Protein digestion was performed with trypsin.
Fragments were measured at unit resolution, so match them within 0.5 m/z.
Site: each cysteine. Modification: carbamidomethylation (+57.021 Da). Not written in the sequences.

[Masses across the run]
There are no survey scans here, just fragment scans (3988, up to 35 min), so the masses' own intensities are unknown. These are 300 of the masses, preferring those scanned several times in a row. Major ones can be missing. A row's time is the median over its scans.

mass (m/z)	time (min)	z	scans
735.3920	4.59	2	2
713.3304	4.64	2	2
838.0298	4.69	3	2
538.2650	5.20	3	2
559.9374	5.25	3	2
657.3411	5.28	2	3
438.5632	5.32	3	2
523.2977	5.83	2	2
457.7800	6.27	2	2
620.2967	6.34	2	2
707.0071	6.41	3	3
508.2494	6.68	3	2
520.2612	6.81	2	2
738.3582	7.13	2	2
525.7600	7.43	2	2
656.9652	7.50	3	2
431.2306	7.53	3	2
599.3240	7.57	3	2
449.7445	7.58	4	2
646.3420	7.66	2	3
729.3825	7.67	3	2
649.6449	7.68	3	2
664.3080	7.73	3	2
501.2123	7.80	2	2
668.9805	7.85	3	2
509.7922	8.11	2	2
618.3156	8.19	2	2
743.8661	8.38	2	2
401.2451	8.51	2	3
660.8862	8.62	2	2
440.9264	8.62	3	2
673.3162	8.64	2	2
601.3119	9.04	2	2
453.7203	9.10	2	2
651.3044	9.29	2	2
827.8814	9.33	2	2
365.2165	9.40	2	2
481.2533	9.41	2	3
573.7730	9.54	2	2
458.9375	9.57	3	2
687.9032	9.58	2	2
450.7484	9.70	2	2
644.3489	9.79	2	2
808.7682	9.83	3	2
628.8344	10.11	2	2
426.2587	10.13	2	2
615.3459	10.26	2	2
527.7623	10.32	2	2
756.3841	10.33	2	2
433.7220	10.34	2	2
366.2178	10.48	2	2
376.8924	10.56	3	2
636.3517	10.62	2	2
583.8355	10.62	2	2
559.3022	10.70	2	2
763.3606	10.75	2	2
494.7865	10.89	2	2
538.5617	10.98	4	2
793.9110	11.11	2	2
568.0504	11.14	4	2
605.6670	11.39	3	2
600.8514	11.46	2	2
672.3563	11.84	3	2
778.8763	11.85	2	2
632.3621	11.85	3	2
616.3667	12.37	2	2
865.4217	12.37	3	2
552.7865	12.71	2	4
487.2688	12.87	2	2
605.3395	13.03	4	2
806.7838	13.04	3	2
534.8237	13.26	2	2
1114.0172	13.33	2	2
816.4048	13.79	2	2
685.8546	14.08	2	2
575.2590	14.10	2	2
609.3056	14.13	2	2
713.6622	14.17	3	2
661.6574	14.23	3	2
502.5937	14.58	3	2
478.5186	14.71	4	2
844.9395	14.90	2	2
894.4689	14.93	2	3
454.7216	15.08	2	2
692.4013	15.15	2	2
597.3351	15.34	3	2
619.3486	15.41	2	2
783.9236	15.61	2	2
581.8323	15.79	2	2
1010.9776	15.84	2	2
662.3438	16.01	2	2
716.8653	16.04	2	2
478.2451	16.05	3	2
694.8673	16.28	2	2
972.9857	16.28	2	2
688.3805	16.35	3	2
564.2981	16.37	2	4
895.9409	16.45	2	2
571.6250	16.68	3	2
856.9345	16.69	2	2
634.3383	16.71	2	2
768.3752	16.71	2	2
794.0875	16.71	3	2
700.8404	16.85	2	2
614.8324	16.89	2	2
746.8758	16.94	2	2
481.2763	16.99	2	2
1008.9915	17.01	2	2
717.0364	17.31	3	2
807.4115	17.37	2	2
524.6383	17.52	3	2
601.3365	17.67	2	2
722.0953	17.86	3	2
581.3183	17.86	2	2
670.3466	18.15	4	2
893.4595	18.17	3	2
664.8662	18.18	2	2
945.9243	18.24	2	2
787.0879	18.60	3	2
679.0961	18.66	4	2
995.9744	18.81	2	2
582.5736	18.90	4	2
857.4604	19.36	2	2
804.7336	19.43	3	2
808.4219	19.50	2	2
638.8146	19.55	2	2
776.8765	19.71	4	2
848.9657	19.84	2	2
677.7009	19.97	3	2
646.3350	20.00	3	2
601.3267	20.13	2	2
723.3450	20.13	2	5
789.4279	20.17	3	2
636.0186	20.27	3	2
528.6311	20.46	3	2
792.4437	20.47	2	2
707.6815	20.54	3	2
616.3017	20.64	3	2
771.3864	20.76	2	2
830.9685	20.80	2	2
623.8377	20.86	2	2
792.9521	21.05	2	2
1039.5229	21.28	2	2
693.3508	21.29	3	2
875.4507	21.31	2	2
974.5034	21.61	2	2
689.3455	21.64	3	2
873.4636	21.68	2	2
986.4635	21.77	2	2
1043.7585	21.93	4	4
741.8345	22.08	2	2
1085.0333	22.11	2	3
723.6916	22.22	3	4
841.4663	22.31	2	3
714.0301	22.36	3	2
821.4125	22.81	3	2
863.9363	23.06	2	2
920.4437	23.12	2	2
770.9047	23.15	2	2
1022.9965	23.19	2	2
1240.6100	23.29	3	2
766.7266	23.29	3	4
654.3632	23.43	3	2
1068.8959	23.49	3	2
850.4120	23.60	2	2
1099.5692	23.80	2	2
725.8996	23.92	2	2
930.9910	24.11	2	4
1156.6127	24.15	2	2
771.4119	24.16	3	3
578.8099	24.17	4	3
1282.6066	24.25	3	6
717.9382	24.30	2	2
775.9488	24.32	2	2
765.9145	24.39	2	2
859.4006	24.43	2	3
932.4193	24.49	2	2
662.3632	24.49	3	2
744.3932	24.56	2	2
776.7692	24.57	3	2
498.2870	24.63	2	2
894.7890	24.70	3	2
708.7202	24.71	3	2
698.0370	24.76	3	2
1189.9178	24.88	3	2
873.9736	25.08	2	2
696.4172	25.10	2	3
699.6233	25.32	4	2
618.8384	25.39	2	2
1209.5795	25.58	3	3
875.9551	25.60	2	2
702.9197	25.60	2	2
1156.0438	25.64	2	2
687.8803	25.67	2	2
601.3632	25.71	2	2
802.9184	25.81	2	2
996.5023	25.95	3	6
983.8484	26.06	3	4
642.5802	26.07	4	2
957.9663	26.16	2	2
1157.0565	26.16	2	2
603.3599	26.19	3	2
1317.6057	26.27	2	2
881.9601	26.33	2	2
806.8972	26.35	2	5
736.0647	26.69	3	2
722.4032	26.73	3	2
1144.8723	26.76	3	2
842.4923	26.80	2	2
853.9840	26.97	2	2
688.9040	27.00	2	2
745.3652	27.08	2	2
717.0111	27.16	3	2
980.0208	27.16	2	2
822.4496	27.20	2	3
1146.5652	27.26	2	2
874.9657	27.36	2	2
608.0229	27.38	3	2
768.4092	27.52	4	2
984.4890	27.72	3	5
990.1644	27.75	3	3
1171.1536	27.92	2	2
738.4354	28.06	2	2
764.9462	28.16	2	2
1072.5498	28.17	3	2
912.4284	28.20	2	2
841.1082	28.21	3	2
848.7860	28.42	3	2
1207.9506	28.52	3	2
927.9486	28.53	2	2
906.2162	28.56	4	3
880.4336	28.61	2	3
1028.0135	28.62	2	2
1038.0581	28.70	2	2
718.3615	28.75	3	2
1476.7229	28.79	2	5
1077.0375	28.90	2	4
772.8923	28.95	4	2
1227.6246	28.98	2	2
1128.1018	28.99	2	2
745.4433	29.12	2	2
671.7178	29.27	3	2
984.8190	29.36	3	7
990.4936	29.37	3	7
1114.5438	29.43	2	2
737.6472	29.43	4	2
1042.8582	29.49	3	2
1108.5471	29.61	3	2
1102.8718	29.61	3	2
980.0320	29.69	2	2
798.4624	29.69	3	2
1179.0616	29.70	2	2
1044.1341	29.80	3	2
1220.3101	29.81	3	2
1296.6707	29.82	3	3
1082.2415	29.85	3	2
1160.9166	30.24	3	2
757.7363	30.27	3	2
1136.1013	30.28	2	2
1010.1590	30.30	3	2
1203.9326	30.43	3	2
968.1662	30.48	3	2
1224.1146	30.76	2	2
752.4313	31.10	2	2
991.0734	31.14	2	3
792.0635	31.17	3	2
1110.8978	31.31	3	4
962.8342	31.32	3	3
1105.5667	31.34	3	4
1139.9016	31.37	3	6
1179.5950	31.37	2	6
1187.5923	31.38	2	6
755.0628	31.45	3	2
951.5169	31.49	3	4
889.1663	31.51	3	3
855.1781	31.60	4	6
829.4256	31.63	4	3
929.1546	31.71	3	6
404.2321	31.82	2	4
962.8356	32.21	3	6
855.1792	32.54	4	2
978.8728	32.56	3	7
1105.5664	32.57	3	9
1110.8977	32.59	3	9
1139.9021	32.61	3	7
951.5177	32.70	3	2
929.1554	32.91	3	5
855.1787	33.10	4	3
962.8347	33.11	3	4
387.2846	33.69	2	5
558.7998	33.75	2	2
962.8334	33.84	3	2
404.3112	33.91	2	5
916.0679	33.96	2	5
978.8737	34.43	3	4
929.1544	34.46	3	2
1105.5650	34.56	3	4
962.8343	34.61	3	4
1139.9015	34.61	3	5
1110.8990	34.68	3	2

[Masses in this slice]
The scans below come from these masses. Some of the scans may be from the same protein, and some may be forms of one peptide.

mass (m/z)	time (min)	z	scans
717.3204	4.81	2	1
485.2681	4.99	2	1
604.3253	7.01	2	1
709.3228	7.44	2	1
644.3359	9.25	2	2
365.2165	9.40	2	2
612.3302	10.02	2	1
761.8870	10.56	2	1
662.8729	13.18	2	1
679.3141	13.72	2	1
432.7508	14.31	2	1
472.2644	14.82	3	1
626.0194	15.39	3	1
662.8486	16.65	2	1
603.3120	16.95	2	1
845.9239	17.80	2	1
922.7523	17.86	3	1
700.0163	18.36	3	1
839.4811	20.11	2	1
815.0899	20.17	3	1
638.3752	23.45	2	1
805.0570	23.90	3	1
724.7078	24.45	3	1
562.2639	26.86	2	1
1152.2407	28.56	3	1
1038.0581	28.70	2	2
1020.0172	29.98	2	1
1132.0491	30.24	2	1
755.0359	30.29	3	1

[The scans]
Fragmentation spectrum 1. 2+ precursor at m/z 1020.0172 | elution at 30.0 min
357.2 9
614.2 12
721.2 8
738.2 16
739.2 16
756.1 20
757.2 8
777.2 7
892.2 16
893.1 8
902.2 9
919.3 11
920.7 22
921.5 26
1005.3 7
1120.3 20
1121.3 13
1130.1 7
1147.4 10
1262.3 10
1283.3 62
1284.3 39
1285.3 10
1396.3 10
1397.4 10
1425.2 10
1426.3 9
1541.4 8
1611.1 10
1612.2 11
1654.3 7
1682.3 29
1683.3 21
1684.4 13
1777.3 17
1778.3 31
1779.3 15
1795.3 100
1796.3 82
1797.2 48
Sequences that fit:
#1 VVWNGSIYDLDYWAIPK (prob. 0.99)
From: Extracellular solute-binding protein (GJQ57_21430, A0A7X2HR91, Ralstonia pickettii)
Annotated peaks:
- y3 or a3, 357.2
- y5, 614.2
- b7-18, 738.2
- b7-17, 739.2
- b7, 756.1
- b7 isotope, 757.2
- y6, 777.2
- y7, 892.2
- y7 isotope, 893.1
- b8-17, 902.2
- b8, 919.3
- y15(2+), 920.7
- y8, 1005.3
- y9, 1120.3
- y9 isotope, 1121.3
- b10-17, 1130.1
- b10, 1147.4
- b11, 1262.3
- y10, 1283.3
- y10 isotope, 1284.3
- y11, 1396.3
- a12, 1397.4

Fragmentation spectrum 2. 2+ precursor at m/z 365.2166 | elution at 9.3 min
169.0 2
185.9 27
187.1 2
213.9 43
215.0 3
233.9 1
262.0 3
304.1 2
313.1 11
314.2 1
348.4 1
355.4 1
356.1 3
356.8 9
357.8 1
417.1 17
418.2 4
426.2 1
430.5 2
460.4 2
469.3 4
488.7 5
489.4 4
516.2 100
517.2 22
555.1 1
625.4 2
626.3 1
Sequences that fit:
#1 VGGVIER (prob. 0.20)
#2 VGGVLER (prob. 0.20)
From: Aspartate/tyrosine/aromatic aminotransferase (C0Q88_05830, A0A2N4TWZ1, Ralstonia pickettii), if the peptide is right
Annotated peaks for the first candidate:
- a3, 185.9
- b3, 213.9
- y2, 304.1
- b4, 313.1
- parent-18(2+), 356.1
- y3, 417.1
- y3 isotope, 418.2
- b5, 426.2
- y4, 516.2
- y4 isotope, 517.2

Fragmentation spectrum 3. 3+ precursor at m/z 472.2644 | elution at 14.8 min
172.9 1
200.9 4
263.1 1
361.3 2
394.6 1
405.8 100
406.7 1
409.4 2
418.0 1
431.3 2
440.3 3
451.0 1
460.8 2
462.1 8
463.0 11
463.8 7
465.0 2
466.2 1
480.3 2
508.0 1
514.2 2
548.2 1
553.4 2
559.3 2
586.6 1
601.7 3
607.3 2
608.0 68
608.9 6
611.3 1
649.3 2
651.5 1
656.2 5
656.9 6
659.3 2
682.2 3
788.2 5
Sequences that fit:
#1 LSPPPIALADHQR (prob. 0.90)
From: FTR1 family protein (DEE74_18865, A0AAW4QA91, Ralstonia pickettii)
Annotated peaks:
- y7(2+) or y11(3+), 405.8
- y3, 440.3
- y8(2+), 462.1
- y10(2+), 559.3
- y11(2+), 608.0

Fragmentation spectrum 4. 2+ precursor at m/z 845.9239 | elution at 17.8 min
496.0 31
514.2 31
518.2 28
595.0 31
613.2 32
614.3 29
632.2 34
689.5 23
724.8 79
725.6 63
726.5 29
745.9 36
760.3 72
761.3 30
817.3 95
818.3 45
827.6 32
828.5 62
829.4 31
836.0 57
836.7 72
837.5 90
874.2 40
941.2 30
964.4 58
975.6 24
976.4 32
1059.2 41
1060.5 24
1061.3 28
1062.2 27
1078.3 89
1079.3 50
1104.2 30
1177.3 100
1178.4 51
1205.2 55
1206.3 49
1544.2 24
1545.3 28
Sequences that fit:
#1 AEITVVNFGGANGDAQK (prob. 0.99)
From: Extracellular solute-binding protein (GJQ57_21430, A0A7X2HR91, Ralstonia pickettii)
Annotated peaks:
- b5, 514.2
- y5, 518.2
- b6, 613.2
- y6, 632.2
- y14(2+), 689.5
- y15(2+), 745.9
- y8, 760.3
- y8 isotope, 761.3
- y9, 817.3
- y9 isotope, 818.3
- parent-18(2+), 836.7
- y10, 964.4
- y11-18, 1060.5
- y11-17, 1061.3
- y11, 1078.3
- y11 isotope, 1079.3
- y12, 1177.3
- y12 isotope, 1178.4

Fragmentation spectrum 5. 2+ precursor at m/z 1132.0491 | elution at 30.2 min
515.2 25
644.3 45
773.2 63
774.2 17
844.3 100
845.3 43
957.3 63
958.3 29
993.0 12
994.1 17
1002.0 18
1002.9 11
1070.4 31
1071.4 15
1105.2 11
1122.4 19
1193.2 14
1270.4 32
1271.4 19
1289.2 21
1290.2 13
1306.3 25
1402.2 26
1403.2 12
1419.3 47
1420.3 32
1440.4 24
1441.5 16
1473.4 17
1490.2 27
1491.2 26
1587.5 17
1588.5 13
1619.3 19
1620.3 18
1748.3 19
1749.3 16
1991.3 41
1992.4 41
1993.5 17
Sequences that fit:
#1 LFNEGDFGLEALLAEEGGEPR (prob. 0.99)
From: Cobalt-zinc-cadmium resistance protein CzcB (czcB_1, A0ABM9IGK3, Ralstonia pickettii)
Annotated peaks:
- y5, 515.2
- y6, 644.3
- y7, 773.2
- y7 isotope, 774.2
- y8, 844.3
- y8 isotope, 845.3
- y9, 957.3
- y9 isotope, 958.3
- y19-18(2+) or b9, 993.0
- y19(2+), 1002.0
- y10, 1070.4
- y10 isotope, 1071.4
- b10, 1122.4
- b11, 1193.2
- y12, 1270.4
- y12 isotope, 1271.4
- b12, 1306.3
- b13, 1419.3
- b13 isotope, 1420.3
- y14, 1440.4
- y14 isotope, 1441.5
- y15, 1587.5
- y15 isotope, 1588.5

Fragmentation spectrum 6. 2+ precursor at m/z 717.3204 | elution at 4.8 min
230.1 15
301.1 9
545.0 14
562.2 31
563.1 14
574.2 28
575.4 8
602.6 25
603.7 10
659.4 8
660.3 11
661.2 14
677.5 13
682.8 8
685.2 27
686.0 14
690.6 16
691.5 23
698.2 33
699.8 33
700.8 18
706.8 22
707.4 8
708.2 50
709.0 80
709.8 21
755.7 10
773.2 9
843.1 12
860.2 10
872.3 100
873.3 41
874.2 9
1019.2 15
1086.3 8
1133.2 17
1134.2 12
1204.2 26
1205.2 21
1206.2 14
Sequences that fit:
#1 TQANM[+15.9949]PNSPENSK (prob. 0.99)
From: Extracellular solute-binding protein (GJQ57_21430, A0A7X2HR91, Ralstonia pickettii)
Annotated peaks:
- b2, 230.1
- b3, 301.1
- b5-17, 545.0
- b5, 562.2
- b5 isotope, 563.1
- y5, 574.2
- y5 isotope, 575.4
- y11(2+), 602.6
- b6, 659.4
- y6, 661.2
- parent-18(2+), 708.2
- b7, 773.2
- b8-17, 843.1
- b8, 860.2
- y8, 872.3
- y8 isotope, 873.3
- y9, 1019.2
- b10, 1086.3
- y10, 1133.2
- y10 isotope, 1134.2
- y11, 1204.2
- y11 isotope, 1205.2

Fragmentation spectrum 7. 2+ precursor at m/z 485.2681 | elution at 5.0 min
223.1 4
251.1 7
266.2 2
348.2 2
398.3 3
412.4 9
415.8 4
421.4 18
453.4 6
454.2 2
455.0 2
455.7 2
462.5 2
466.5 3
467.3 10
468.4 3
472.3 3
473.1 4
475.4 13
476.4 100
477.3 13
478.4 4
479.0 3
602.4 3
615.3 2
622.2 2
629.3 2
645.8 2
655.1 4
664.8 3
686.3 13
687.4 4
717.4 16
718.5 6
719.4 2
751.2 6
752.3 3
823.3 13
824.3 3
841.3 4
Sequences that fit: no reliable match

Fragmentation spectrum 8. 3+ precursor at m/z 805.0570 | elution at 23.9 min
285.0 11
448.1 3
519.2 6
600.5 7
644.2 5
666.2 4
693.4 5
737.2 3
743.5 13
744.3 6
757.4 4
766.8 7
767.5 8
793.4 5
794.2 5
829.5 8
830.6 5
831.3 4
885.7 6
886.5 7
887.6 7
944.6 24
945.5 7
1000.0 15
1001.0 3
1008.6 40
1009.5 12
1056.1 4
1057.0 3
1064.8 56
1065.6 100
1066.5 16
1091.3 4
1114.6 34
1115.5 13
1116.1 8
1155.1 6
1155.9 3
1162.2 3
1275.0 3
Sequences that fit:
#1 NAVLQNLQFWTDHGDELEQR (prob. 0.99)
From: Extracellular solute-binding protein (GJQ57_21430, A0A7X2HR91, Ralstonia pickettii)
Annotated peaks:
- b3, 285.0
- y10(2+), 600.5
- y11(2+), 693.4
- y18(3+), 743.5
- y12(2+), 766.8
- y7-17, 829.5
- y7-17 isotope, 830.6
- y14(2+), 887.6
- y15(2+), 944.6
- y16(2+), 1008.6
- y17(2+), 1064.8
- y18(2+), 1114.6

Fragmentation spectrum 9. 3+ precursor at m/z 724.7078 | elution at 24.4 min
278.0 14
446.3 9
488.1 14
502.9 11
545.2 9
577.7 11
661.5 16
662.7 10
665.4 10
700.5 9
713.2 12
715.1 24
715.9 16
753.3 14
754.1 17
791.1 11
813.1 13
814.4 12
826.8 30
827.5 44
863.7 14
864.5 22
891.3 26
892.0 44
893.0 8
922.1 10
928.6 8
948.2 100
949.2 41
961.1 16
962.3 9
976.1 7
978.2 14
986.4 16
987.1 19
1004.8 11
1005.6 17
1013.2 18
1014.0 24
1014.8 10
Sequences that fit:
#1 YNLEFALMADGVPVKDVYK (prob. 0.90)
From: Extracellular solute-binding protein (GJQ57_21430, A0A7X2HR91, Ralstonia pickettii)
Annotated peaks:
- b2, 278.0
- y9(2+) or y14(3+), 502.9
- y12(2+), 661.5
- y14(2+), 753.3
- y15(2+), 826.8
- y17(2+), 948.2
- b18(2+), 1014.0

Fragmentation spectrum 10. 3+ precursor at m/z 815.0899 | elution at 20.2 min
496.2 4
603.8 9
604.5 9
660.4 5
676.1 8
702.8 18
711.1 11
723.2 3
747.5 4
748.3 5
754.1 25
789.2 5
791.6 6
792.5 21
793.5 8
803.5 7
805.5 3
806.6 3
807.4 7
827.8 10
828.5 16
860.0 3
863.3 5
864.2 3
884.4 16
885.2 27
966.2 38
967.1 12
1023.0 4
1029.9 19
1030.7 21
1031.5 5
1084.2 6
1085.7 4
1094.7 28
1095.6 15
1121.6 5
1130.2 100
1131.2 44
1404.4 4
Sequences that fit:
#1 ALAEQYIAYTLSQKPQQEYAK (prob. 0.99)
From: Extracellular solute-binding protein (GJQ57_21430, A0A7X2HR91, Ralstonia pickettii)
Annotated peaks:
- y10(2+), 603.8
- y11(2+), 660.4
- y12(2+), 711.1
- y6-18, 748.3
- y19(3+), 754.1
- y13(2+), 792.5
- y14(2+), 827.8
- y7, 863.3
- y7 isotope, 864.2
- y15(2+), 884.4
- y16(2+), 966.2
- b18-18(2+), 1023.0
- y17(2+), 1029.9
- y18-18(2+), 1085.7
- y18(2+), 1094.7
- y19(2+), 1130.2

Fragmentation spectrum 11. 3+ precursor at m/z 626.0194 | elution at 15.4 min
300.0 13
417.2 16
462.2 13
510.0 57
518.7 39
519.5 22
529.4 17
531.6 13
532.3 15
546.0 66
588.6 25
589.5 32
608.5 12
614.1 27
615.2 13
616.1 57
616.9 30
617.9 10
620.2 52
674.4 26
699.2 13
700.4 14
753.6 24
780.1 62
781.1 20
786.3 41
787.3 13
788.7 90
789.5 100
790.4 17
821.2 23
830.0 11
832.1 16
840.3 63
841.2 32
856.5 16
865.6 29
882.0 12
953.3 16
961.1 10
Sequences that fit:
#1 LWASRPELHSAVPTLAK (prob. 0.99)
From: FTR1 family protein (DEE74_18865, A0AAW4QA91, Ralstonia pickettii)
Annotated peaks:
- b2, 300.0
- y9(2+), 462.2
- y10(2+), 518.7
- y5, 529.4
- b9(2+), 546.0
- b10(2+), 589.5
- b5, 614.1
- b5 isotope, 615.2
- parent-18(3+), 620.2
- b12(2+), 674.4
- y7, 699.2
- y14(2+), 753.6
- y8, 786.3
- y8 isotope, 787.3
- y15(2+), 788.7
- b15(2+), 830.0
- b7, 840.3
- b7 isotope, 841.2
- b16-18(2+), 856.5
- b16(2+), 865.6
- y16(2+), 882.0
- b8, 953.3

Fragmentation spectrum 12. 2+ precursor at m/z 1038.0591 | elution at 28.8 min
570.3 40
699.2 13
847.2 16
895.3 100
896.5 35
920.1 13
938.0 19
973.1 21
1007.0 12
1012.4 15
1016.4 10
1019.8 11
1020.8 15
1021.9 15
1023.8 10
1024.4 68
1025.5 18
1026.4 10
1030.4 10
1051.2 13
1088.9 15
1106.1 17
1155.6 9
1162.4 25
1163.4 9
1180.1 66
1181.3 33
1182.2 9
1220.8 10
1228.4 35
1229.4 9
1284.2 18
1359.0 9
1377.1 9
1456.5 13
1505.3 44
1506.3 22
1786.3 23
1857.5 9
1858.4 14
Sequences that fit:
#1 LALSAYLDGFEPVEPALAAK (prob. 0.90)
From: FTR1 family protein (DEE74_18865, A0AAW4QA91, Ralstonia pickettii)
Annotated peaks:
- y6, 570.3
- y7, 699.2
- b8, 847.2
- y9, 895.3
- y9 isotope, 896.5
- y10, 1024.4
- y10 isotope, 1025.5
- b10, 1051.2
- b11-18, 1162.4
- b11-18 isotope, 1163.4
- b11, 1180.1
- b11 isotope, 1181.3
- y12, 1228.4
- y12 isotope, 1229.4
- y14, 1456.5
- b14, 1505.3
- b14 isotope, 1506.3
- b18, 1857.5

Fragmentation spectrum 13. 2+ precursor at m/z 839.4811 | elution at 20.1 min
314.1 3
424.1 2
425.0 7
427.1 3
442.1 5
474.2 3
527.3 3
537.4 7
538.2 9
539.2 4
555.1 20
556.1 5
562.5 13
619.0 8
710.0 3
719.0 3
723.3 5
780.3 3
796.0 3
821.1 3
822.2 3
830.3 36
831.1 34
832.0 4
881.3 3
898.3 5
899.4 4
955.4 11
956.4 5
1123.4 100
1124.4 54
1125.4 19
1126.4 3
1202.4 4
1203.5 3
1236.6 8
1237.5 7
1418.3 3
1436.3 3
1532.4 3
Sequences that fit:
#1 QIAELPAGPQTQALLK (prob. 0.90)
From: FTR1 family protein (DEE74_18865, A0AAW4QA91, Ralstonia pickettii)
Annotated peaks:
- b4-18, 424.1
- b4-17, 425.0
- y4-17, 427.1
- b4, 442.1
- a5, 527.3
- b5-17, 538.2
- b5-17 isotope, 539.2
- b5, 555.1
- b5 isotope, 556.1
- y11(2+), 562.5
- y12(2+), 619.0
- b7, 723.3
- b8, 780.3
- parent-18(2+), 830.3
- y8-17, 881.3
- y8, 898.3
- y8 isotope, 899.4
- y9, 955.4
- y9 isotope, 956.4
- y11, 1123.4
- y11 isotope, 1124.4
- y12, 1236.6
- y12 isotope, 1237.5

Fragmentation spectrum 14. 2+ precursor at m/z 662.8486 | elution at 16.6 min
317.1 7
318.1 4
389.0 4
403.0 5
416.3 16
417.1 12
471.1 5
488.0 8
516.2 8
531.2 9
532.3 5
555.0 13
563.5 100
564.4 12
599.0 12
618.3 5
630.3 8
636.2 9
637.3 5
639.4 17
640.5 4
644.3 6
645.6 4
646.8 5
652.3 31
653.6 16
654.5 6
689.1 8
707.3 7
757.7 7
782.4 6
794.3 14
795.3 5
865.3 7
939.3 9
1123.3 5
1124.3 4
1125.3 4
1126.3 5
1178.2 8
Sequences that fit:
#1 AGAPYASAGSFVVK (prob. 0.99)
From: Cobalt-zinc-cadmium resistance protein CzcB (czcB_1, A0ABM9IGK3, Ralstonia pickettii)
Annotated peaks:
- b6, 531.2
- y11(2+), 563.5
- y12(2+), 599.0
- y6, 636.2
- y6 isotope, 637.3
- b8, 689.1
- y7, 707.3
- y8, 794.3
- y8 isotope, 795.3
- y9, 865.3

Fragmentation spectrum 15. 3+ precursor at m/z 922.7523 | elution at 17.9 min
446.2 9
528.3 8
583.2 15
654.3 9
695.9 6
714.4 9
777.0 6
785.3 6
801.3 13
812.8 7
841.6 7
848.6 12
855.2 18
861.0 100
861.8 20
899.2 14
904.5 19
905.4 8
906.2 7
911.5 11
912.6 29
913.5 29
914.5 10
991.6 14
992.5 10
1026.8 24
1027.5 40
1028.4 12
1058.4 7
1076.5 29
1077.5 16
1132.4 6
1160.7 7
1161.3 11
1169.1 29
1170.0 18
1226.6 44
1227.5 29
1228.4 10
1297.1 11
Sequences that fit:
#1 SVKDGQVANADEYAEMQEFAHAAER (prob. 0.99)
From: FTR1 family protein (DEE74_18865, A0AAW4QA91, Ralstonia pickettii) (or a close relative)
Annotated peaks:
- y4, 446.2
- y5, 583.2
- y6, 654.3
- b7, 714.4
- y13(2+), 777.0
- b8, 785.3
- y7, 801.3
- y14(2+), 841.6
- y23(3+), 861.0
- b9 or y15(2+), 899.2
- y17(2+), 991.6
- y18(2+), 1026.8
- y9, 1058.4
- y19(2+), 1076.5
- b21(2+), 1161.3
- y21(2+), 1169.1
- y22(2+), 1226.6

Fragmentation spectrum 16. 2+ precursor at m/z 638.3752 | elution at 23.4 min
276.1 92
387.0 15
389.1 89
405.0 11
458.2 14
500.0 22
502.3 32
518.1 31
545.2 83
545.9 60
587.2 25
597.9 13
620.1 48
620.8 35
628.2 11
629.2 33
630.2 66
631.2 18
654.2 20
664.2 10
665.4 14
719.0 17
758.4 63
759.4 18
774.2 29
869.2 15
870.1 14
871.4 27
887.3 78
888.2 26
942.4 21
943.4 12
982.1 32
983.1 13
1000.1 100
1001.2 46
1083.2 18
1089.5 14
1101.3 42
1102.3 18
Sequences that fit:
#1 SVFALQQIITR (prob. 0.99)
From: FTR1 family protein (DEE74_18865, A0AAW4QA91, Ralstonia pickettii)
Annotated peaks:
- y2, 276.1
- b4-18, 387.0
- y3, 389.1
- b4, 405.0
- b5-18, 500.0
- y4, 502.3
- b5, 518.1
- y9(2+), 545.2
- b6-18, 628.2
- parent-18(2+), 629.2
- y5, 630.2
- y5 isotope, 631.2
- y6, 758.4
- y6 isotope, 759.4
- b7, 774.2
- y7, 871.4
- b8, 887.3
- b8 isotope, 888.2
- y8, 942.4
- y8 isotope, 943.4
- y9, 1089.5
- b10, 1101.3
- b10 isotope, 1102.3

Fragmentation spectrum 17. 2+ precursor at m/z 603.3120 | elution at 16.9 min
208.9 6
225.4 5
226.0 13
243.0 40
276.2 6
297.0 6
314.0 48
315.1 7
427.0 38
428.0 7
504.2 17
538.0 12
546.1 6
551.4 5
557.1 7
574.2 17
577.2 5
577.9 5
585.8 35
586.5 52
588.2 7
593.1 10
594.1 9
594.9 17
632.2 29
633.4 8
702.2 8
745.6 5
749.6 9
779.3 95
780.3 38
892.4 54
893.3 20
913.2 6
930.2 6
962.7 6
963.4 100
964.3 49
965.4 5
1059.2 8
Sequences that fit:
#1 NQALFQDIEK (prob. 0.99)
From: a variant or close relative of FTR1 family protein (DEE74_18865, A0AAW4QA91, Ralstonia pickettii)
Annotated peaks:
- b2-17, 226.0
- b2, 243.0
- y2, 276.2
- b3-17, 297.0
- b3, 314.0
- b4, 427.0
- b4 isotope, 428.0
- y4, 504.2
- b5-17, 557.1
- b5, 574.2
- y5, 632.2
- y5 isotope, 633.4
- b6, 702.2
- y6, 779.3
- y6 isotope, 780.3
- y7, 892.4
- y7 isotope, 893.3
- b8-17, 913.2
- b8, 930.2
- y8, 963.4
- y8 isotope, 964.3

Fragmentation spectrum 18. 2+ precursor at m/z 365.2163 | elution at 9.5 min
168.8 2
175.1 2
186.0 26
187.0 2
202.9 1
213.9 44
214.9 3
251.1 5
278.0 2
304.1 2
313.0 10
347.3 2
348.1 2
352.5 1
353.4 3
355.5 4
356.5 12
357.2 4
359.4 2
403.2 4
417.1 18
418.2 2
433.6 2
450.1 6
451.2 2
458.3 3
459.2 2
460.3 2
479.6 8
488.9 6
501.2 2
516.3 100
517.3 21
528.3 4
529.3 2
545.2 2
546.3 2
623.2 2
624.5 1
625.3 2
Sequences that fit: no peptide assigned

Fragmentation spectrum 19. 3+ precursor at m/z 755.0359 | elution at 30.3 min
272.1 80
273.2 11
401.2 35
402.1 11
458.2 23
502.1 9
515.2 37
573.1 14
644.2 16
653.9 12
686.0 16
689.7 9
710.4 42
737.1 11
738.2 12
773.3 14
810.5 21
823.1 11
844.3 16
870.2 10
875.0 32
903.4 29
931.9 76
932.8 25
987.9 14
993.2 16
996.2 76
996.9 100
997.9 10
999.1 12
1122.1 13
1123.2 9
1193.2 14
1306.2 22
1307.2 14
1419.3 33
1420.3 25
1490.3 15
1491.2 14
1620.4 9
Same neutral mass as scan 5, at another charge and at about the same time. The peaks in common include scan 5's y5, y6, y7 and y8.
Sequences that fit:
#1 LFNEGDFGLEALLAEEGGEPR (prob. 0.99)
From: Cobalt-zinc-cadmium resistance protein CzcB (czcB_1, A0ABM9IGK3, Ralstonia pickettii)
Annotated peaks:
- y2, 272.1
- y3, 401.2
- y3 isotope, 402.1
- y4, 458.2
- y5, 515.2
- y6, 644.2
- b12(2+), 653.9
- b13(2+), 710.4
- b14-18(2+), 737.1
- y7, 773.3
- b15(2+), 810.5
- b7, 823.1
- y8, 844.3
- b16(2+), 875.0
- b17(2+), 903.4
- b18(2+), 931.9
- b9 or y19-18(2+), 993.2
- b19(2+), 996.9

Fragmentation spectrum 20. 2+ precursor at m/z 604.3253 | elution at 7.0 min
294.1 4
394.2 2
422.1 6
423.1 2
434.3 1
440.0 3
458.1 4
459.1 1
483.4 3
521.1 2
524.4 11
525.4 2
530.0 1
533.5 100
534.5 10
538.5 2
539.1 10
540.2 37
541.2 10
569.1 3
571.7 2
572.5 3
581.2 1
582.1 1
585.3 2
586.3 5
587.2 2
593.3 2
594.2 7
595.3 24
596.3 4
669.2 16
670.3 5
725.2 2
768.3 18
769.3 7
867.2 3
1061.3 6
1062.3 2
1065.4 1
Sequences that fit:
#1 AAPTVVGEQAHK (prob. 0.99)
From: FTR1 family protein (DEE74_18865, A0AAW4QA91, Ralstonia pickettii)
Annotated peaks:
- b5-18, 422.1
- b5-18 isotope, 423.1
- b5, 440.0
- b6-18, 521.1
- y10-18(2+), 524.4
- y10(2+), 533.5
- b6, 539.1
- y5-18, 594.2
- parent-18(2+), 595.3
- y6, 669.2
- y6 isotope, 670.3
- b8, 725.2
- y7, 768.3
- y7 isotope, 769.3
- y8, 867.2
- b11, 1061.3
- b11 isotope, 1062.3

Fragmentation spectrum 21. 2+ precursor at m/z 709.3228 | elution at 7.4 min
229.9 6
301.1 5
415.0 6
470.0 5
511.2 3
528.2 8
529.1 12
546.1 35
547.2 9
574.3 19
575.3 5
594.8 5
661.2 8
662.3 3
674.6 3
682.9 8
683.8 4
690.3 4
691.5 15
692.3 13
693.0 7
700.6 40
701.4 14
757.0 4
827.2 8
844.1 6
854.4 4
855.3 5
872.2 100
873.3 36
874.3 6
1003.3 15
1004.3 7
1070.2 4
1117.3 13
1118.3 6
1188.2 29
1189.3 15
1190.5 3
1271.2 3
Compared with scan 6, the neutral mass is about 16.00 Da lighter. Recurring here: that scan's b2, b3, y5, y6 and y8. Shifted by that mass: scan 6's b5 to 546.1, b8 to 844.1, b10 to 1070.2, y9 to 1003.3, y10 to 1117.3.
Sequences that fit:
#1 TQANMPNSPENSK (prob. 0.99)
From: Extracellular solute-binding protein (GJQ57_21430, A0A7X2HR91, Ralstonia pickettii)
Annotated peaks:
- b2, 229.9
- b3, 301.1
- b4, 415.0
- b5-18, 528.2
- b5-17, 529.1
- b5, 546.1
- b5 isotope, 547.2
- y5, 574.3
- y5 isotope, 575.3
- y11(2+), 594.8
- y6, 661.2
- y6 isotope, 662.3
- parent-18(2+), 700.6
- b8-17, 827.2
- b8, 844.1
- y8-18, 854.4
- y8-17, 855.3
- y8, 872.2
- y8 isotope, 873.3
- y9, 1003.3
- y9 isotope, 1004.3
- b10, 1070.2
- y10, 1117.3
- y10 isotope, 1118.3
- y11, 1188.2
- y11 isotope, 1189.3
- b12, 1271.2

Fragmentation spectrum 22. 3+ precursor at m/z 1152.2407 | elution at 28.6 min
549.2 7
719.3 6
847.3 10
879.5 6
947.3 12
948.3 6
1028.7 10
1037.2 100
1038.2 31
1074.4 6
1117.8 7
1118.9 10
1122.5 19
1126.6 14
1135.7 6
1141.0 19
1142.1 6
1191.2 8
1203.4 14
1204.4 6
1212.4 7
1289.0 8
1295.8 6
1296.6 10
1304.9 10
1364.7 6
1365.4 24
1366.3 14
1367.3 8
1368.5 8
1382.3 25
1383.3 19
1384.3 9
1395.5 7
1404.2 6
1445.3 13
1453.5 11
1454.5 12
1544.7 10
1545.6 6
Sequences that fit:
#1 QLLDHAAENGYGLPAFNVNNLEQVQAVMEAAK (prob. 0.90)
From: Fructose-1,6-bisphosphate aldolase (C0Q88_05070, A0A2N4TWK2, Ralstonia pickettii)
Annotated peaks:
- y5, 549.2
- y7, 719.3
- y8, 847.3
- y16(2+), 879.5
- b18-17(2+) or b18-18(2+), 947.3
- y19(2+), 1037.2
- y10, 1074.4
- y21(2+), 1122.5
- b21(2+), 1126.6
- b22(2+), 1191.2
- y11, 1203.4
- y11 isotope, 1204.4
- b11, 1212.4
- y24(2+), 1289.0
- b24(2+), 1304.9
- b13-17, 1365.4
- b13-17 isotope, 1366.3
- b25(2+), 1368.5
- b13, 1382.3
- b13 isotope, 1383.3
- b26(2+), 1404.2
- b27(2+), 1453.5
- y14, 1544.7
- y14 isotope, 1545.6

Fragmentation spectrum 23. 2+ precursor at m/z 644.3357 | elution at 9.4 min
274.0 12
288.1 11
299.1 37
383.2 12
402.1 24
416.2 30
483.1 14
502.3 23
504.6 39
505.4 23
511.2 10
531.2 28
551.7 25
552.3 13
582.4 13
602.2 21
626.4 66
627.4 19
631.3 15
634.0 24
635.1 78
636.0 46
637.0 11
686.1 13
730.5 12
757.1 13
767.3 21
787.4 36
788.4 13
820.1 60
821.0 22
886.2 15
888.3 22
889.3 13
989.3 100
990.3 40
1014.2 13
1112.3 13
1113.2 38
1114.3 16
Sequences that fit:
#1 NAITTGQAEQVR (prob. 0.99)
From: FTR1 family protein (DEE74_18865, A0AAW4QA91, Ralstonia pickettii)
Annotated peaks:
- y2, 274.0
- b3, 299.1
- b4-17, 383.2
- y3, 402.1
- b5-18, 483.1
- y4, 531.2
- y10(2+), 551.7
- y5, 602.2
- parent-18(2+), 635.1
- b7, 686.1
- y7, 787.4
- y7 isotope, 788.4
- b9, 886.2
- y8, 888.3
- y8 isotope, 889.3
- y9, 989.3
- y9 isotope, 990.3

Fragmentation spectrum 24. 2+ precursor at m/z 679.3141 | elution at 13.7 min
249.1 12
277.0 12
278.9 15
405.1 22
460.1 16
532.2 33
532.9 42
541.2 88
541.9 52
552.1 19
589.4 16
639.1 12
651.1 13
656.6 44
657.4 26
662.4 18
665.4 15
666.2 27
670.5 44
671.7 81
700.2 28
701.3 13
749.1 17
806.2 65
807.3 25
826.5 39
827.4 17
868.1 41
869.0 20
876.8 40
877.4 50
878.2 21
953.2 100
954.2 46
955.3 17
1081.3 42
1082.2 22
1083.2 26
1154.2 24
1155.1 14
Sequences that fit:
#1 YIQFGCEGQAGK (prob. 0.99)
From: Fructose-1,6-bisphosphate aldolase (C0Q88_05070, A0A2N4TWK2, Ralstonia pickettii)
Annotated peaks:
- a2, 249.1
- b2, 277.0
- b3, 405.1
- y5, 460.1
- y10(2+), 541.2
- b4, 552.1
- parent-18(2+), 670.5
- y7, 749.1
- y8, 806.2
- y8 isotope, 807.3
- y9, 953.2
- y9 isotope, 954.2
- y10, 1081.3
- y10 isotope, 1082.2
- b9, 1083.2

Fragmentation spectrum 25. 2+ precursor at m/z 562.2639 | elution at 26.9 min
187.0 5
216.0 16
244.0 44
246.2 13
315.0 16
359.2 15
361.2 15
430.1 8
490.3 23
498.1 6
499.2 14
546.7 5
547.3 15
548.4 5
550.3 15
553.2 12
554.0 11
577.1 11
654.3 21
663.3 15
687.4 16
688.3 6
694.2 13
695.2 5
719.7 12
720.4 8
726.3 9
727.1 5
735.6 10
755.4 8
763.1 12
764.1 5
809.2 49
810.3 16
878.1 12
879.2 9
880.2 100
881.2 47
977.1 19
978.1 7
Sequences that fit:
#1 GWADFWDVK (prob. 0.99)
From: Extracellular solute-binding protein (GJQ57_21430, A0A7X2HR91, Ralstonia pickettii)
Annotated peaks:
- a2, 216.0
- b2, 244.0
- y2, 246.2
- b3, 315.0
- y3, 361.2
- b4, 430.1
- y4, 547.3
- y4 isotope, 548.4
- parent-18(2+), 553.2
- b5, 577.1
- y5, 694.2
- y5 isotope, 695.2
- b6, 763.1
- b6 isotope, 764.1
- y6, 809.2
- y6 isotope, 810.3
- b7, 878.1
- b7 isotope, 879.2
- y7, 880.2
- y7 isotope, 881.2
- b8, 977.1
- b8 isotope, 978.1

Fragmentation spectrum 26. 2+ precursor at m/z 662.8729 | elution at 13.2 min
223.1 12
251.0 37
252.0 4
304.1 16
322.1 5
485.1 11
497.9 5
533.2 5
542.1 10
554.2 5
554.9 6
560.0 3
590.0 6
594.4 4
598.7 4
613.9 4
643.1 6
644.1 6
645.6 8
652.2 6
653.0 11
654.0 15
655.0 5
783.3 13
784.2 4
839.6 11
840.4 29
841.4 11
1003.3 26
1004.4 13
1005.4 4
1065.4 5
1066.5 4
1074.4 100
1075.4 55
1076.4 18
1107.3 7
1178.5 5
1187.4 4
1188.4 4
Sequences that fit:
#1 HIAYGPANVAAIK (prob. 0.99)
From: Extracellular solute-binding protein (GJQ57_21430, A0A7X2HR91, Ralstonia pickettii)
Annotated peaks:
- a2, 223.1
- b2, 251.0
- b3-18, 304.1
- b3, 322.1
- b4, 485.1
- b5, 542.1
- y12(2+), 594.4
- parent-18(2+), 654.0
- y8, 783.3
- y8 isotope, 784.2
- y9, 840.4
- y9 isotope, 841.4
- y10, 1003.3
- y10 isotope, 1004.4
- b11, 1065.4
- b11 isotope, 1066.5
- y11, 1074.4
- y11 isotope, 1075.4
- b12, 1178.5
- y12, 1187.4

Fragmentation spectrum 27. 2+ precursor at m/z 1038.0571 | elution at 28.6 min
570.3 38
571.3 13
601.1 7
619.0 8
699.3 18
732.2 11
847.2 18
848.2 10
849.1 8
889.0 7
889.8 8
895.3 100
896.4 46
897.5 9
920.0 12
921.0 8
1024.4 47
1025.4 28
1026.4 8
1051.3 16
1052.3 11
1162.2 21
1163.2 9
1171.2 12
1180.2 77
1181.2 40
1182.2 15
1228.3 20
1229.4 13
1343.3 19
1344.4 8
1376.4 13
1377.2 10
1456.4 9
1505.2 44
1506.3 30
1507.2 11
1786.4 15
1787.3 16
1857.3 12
The same precursor as scan 12 and at about the same time. Shared peaks include that scan's b10, b11, y6, y7, y9, y10, y12 and y14.
Sequences that fit:
#1 LALSAYLDGFEPVEPALAAK (prob. 0.99)
From: FTR1 family protein (DEE74_18865, A0AAW4QA91, Ralstonia pickettii)
Annotated peaks:
- y6, 570.3
- y6 isotope, 571.3
- b6-18, 601.1
- b6, 619.0
- y7, 699.3
- b7, 732.2
- b8, 847.2
- b8 isotope, 848.2
- y17(2+), 889.8
- y9, 895.3
- y9 isotope, 896.4
- y10, 1024.4
- y10 isotope, 1025.4
- b10, 1051.3
- b10 isotope, 1052.3
- b11-18, 1162.2
- b11-18 isotope, 1163.2
- y11, 1171.2
- b11, 1180.2
- b11 isotope, 1181.2
- y12, 1228.3
- y12 isotope, 1229.4
- y13, 1343.3
- y13 isotope, 1344.4
- b13, 1376.4
- b13 isotope, 1377.2
- y14, 1456.4

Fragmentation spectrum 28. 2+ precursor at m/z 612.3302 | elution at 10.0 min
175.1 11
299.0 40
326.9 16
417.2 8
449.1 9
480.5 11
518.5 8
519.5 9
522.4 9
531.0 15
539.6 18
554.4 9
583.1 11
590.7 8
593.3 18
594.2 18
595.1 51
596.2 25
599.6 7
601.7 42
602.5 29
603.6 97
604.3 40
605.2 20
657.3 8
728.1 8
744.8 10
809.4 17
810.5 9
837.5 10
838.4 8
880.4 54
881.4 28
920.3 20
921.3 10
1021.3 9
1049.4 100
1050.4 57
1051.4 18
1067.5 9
Sequences that fit:
#1 YYAGRPVIER (prob. 0.98)
From: Small ribosomal subunit protein uS8 (rpsH, B2UEK5, Ralstonia pickettii)
Annotated peaks:
- y1, 175.1
- a2, 299.0
- b2, 326.9
- y3, 417.2
- y8(2+), 449.1
- y9(2+), 531.0
- a5, 583.1
- b5-17, 594.2
- parent-18(2+), 603.6
- parent-17(2+), 604.3
- y7-17, 809.4
- y7-17 isotope, 810.5
- b8, 920.3
- b8 isotope, 921.3
- b9, 1049.4
- b9 isotope, 1050.4

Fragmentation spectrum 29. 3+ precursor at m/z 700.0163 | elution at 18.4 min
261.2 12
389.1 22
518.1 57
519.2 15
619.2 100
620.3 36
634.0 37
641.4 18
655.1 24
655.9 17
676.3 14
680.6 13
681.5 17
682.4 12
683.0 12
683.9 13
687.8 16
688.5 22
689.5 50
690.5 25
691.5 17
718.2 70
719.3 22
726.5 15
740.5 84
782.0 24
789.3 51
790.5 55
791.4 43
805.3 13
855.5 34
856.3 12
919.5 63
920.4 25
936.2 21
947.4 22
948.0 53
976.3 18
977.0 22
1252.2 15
Sequences that fit:
#1 VLKDEGYIDEFAVTEQGGK (prob. 0.99)
From: Small ribosomal subunit protein uS8 (rpsH, B2UEK5, Ralstonia pickettii)
Annotated peaks:
- y3, 261.2
- y4, 389.1
- y5, 518.1
- y5 isotope, 519.2
- y6, 619.2
- y6 isotope, 620.3
- b11(2+), 655.1
- y7, 718.2
- y7 isotope, 719.3
- b13(2+), 740.5
- y8, 789.3
- b14(2+), 790.5
- b7, 805.3
- b15(2+), 855.5
- b16(2+), 919.5
- b17(2+), 948.0
- b18(2+), 976.3

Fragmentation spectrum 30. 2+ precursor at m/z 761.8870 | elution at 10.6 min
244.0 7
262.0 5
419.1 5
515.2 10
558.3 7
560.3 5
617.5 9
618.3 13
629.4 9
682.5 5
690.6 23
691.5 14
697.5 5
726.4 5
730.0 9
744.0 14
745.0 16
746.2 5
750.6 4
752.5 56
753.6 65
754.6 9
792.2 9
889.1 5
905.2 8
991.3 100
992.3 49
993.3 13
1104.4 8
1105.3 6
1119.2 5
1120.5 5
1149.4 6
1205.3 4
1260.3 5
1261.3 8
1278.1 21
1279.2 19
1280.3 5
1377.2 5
Sequences that fit:
#1 AAFNKPFEAQTGNK (prob. 0.99)
From: Extracellular solute-binding protein (GJQ57_21430, A0A7X2HR91, Ralstonia pickettii)
Annotated peaks:
- y2-17, 244.0
- a3, 262.0
- y4, 419.1
- b5-17, 515.2
- y10(2+), 560.3
- y11(2+), 617.5
- y6, 618.3
- b6, 629.4
- y12(2+), 690.6
- y13(2+), 726.4
- parent-18(2+), 752.5
- b8, 905.2
- y9, 991.3
- y9 isotope, 992.3
- b10, 1104.4
- b10 isotope, 1105.3
- b11, 1205.3

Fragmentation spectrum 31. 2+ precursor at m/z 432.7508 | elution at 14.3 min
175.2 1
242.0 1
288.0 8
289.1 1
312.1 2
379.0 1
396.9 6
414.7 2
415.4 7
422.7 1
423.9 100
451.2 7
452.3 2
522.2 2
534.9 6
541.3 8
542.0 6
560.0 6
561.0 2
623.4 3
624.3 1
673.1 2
Sequences that fit:
#1 QLTAYLR (prob. 0.99)
From: FTR1 family protein (DEE74_18865, A0AAW4QA91, Ralstonia pickettii)
Annotated peaks:
- y2, 288.0
- parent-18(2+), 423.9
- y3, 451.2
- y3 isotope, 452.3
- y4, 522.2
- y5, 623.4
- y5 isotope, 624.3

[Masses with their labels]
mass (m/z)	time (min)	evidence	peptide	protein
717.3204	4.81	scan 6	TQANM[+15.9949]PNSPENSK	Extracellular solute-binding protein (A0A7X2HR91)
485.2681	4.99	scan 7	no label	-
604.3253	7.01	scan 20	AAPTVVGEQAHK	FTR1 family protein (A0AAW4QA91)
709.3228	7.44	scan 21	TQANMPNSPENSK	Extracellular solute-binding protein (A0A7X2HR91)
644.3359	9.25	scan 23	NAITTGQAEQVR	FTR1 family protein (A0AAW4QA91)
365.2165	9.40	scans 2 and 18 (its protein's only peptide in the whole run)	VGGVIER (only a guess)	Aspartate/tyrosine/aromatic aminotransferase (A0A2N4TWZ1), if the peptide is right (rests on one peptide)
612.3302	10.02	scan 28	YYAGRPVIER	rpsH
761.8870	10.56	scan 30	AAFNKPFEAQTGNK	Extracellular solute-binding protein (A0A7X2HR91)
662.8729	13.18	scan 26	HIAYGPANVAAIK	Extracellular solute-binding protein (A0A7X2HR91)
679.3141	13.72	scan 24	YIQFGCEGQAGK	Fructose-1,6-bisphosphate aldolase (A0A2N4TWK2)
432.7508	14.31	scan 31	QLTAYLR	FTR1 family protein (A0AAW4QA91)
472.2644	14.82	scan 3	LSPPPIALADHQR	FTR1 family protein (A0AAW4QA91)
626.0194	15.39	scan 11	LWASRPELHSAVPTLAK	FTR1 family protein (A0AAW4QA91)
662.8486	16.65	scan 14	AGAPYASAGSFVVK	Cobalt-zinc-cadmium resistance protein CzcB (A0ABM9IGK3)
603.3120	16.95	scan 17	NQALFQDIEK	a variant or close relative of FTR1 family protein (A0AAW4QA91)
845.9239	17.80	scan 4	AEITVVNFGGANGDAQK	Extracellular solute-binding protein (A0A7X2HR91)
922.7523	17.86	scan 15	SVKDGQVANADEYAEMQEFAHAAER	FTR1 family protein (A0AAW4QA91) (or a close relative)
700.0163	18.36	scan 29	VLKDEGYIDEFAVTEQGGK	rpsH
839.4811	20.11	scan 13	QIAELPAGPQTQALLK	FTR1 family protein (A0AAW4QA91)
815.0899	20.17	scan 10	ALAEQYIAYTLSQKPQQEYAK	Extracellular solute-binding protein (A0A7X2HR91)
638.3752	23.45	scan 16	SVFALQQIITR	FTR1 family protein (A0AAW4QA91)
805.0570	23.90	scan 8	NAVLQNLQFWTDHGDELEQR	Extracellular solute-binding protein (A0A7X2HR91)
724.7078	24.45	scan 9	YNLEFALMADGVPVKDVYK	Extracellular solute-binding protein (A0A7X2HR91)
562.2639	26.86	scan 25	GWADFWDVK	Extracellular solute-binding protein (A0A7X2HR91)
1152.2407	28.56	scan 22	QLLDHAAENGYGLPAFNVNNLEQVQAVMEAAK	Fructose-1,6-bisphosphate aldolase (A0A2N4TWK2)
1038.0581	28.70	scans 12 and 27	LALSAYLDGFEPVEPALAAK	FTR1 family protein (A0AAW4QA91)
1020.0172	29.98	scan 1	VVWNGSIYDLDYWAIPK	Extracellular solute-binding protein (A0A7X2HR91)
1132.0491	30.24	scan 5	LFNEGDFGLEALLAEEGGEPR	Cobalt-zinc-cadmium resistance protein CzcB (A0ABM9IGK3)
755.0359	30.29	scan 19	LFNEGDFGLEALLAEEGGEPR	Cobalt-zinc-cadmium resistance protein CzcB (A0ABM9IGK3)

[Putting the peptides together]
- Scans 1, 4, 6, 8, 9, 10, 21, 25, 26 and 30: 9 peptides of Extracellular solute-binding protein (GJQ57_21430, A0A7X2HR91, Ralstonia pickettii). These scans cover residues 25-55, 144-152, 166-184, 246-262, 268-301 and 307-339 of its 346 residues.
- Scans 3, 11, 12, 13, 15, 16, 17, 20, 23, 27 and 31: 10 peptides of FTR1 family protein (DEE74_18865, A0AAW4QA91, Ralstonia pickettii) or of its close relatives.
- Scans 5, 14 and 19: 2 peptides of Cobalt-zinc-cadmium resistance protein CzcB (czcB_1, A0ABM9IGK3, Ralstonia pickettii). These scans cover residues 93-113 and 505-518 of its 530 residues.
- Scans 22 and 24: 2 peptides of Fructose-1,6-bisphosphate aldolase (C0Q88_05070, A0A2N4TWK2, Ralstonia pickettii). These scans cover residues 8-39 and 320-331 of its 354 residues.
- Scans 28 and 29: 2 peptides of Small ribosomal subunit protein uS8 (rpsH, B2UEK5, Ralstonia pickettii). These scans cover residues 39-57 and 66-75 of its 131 residues.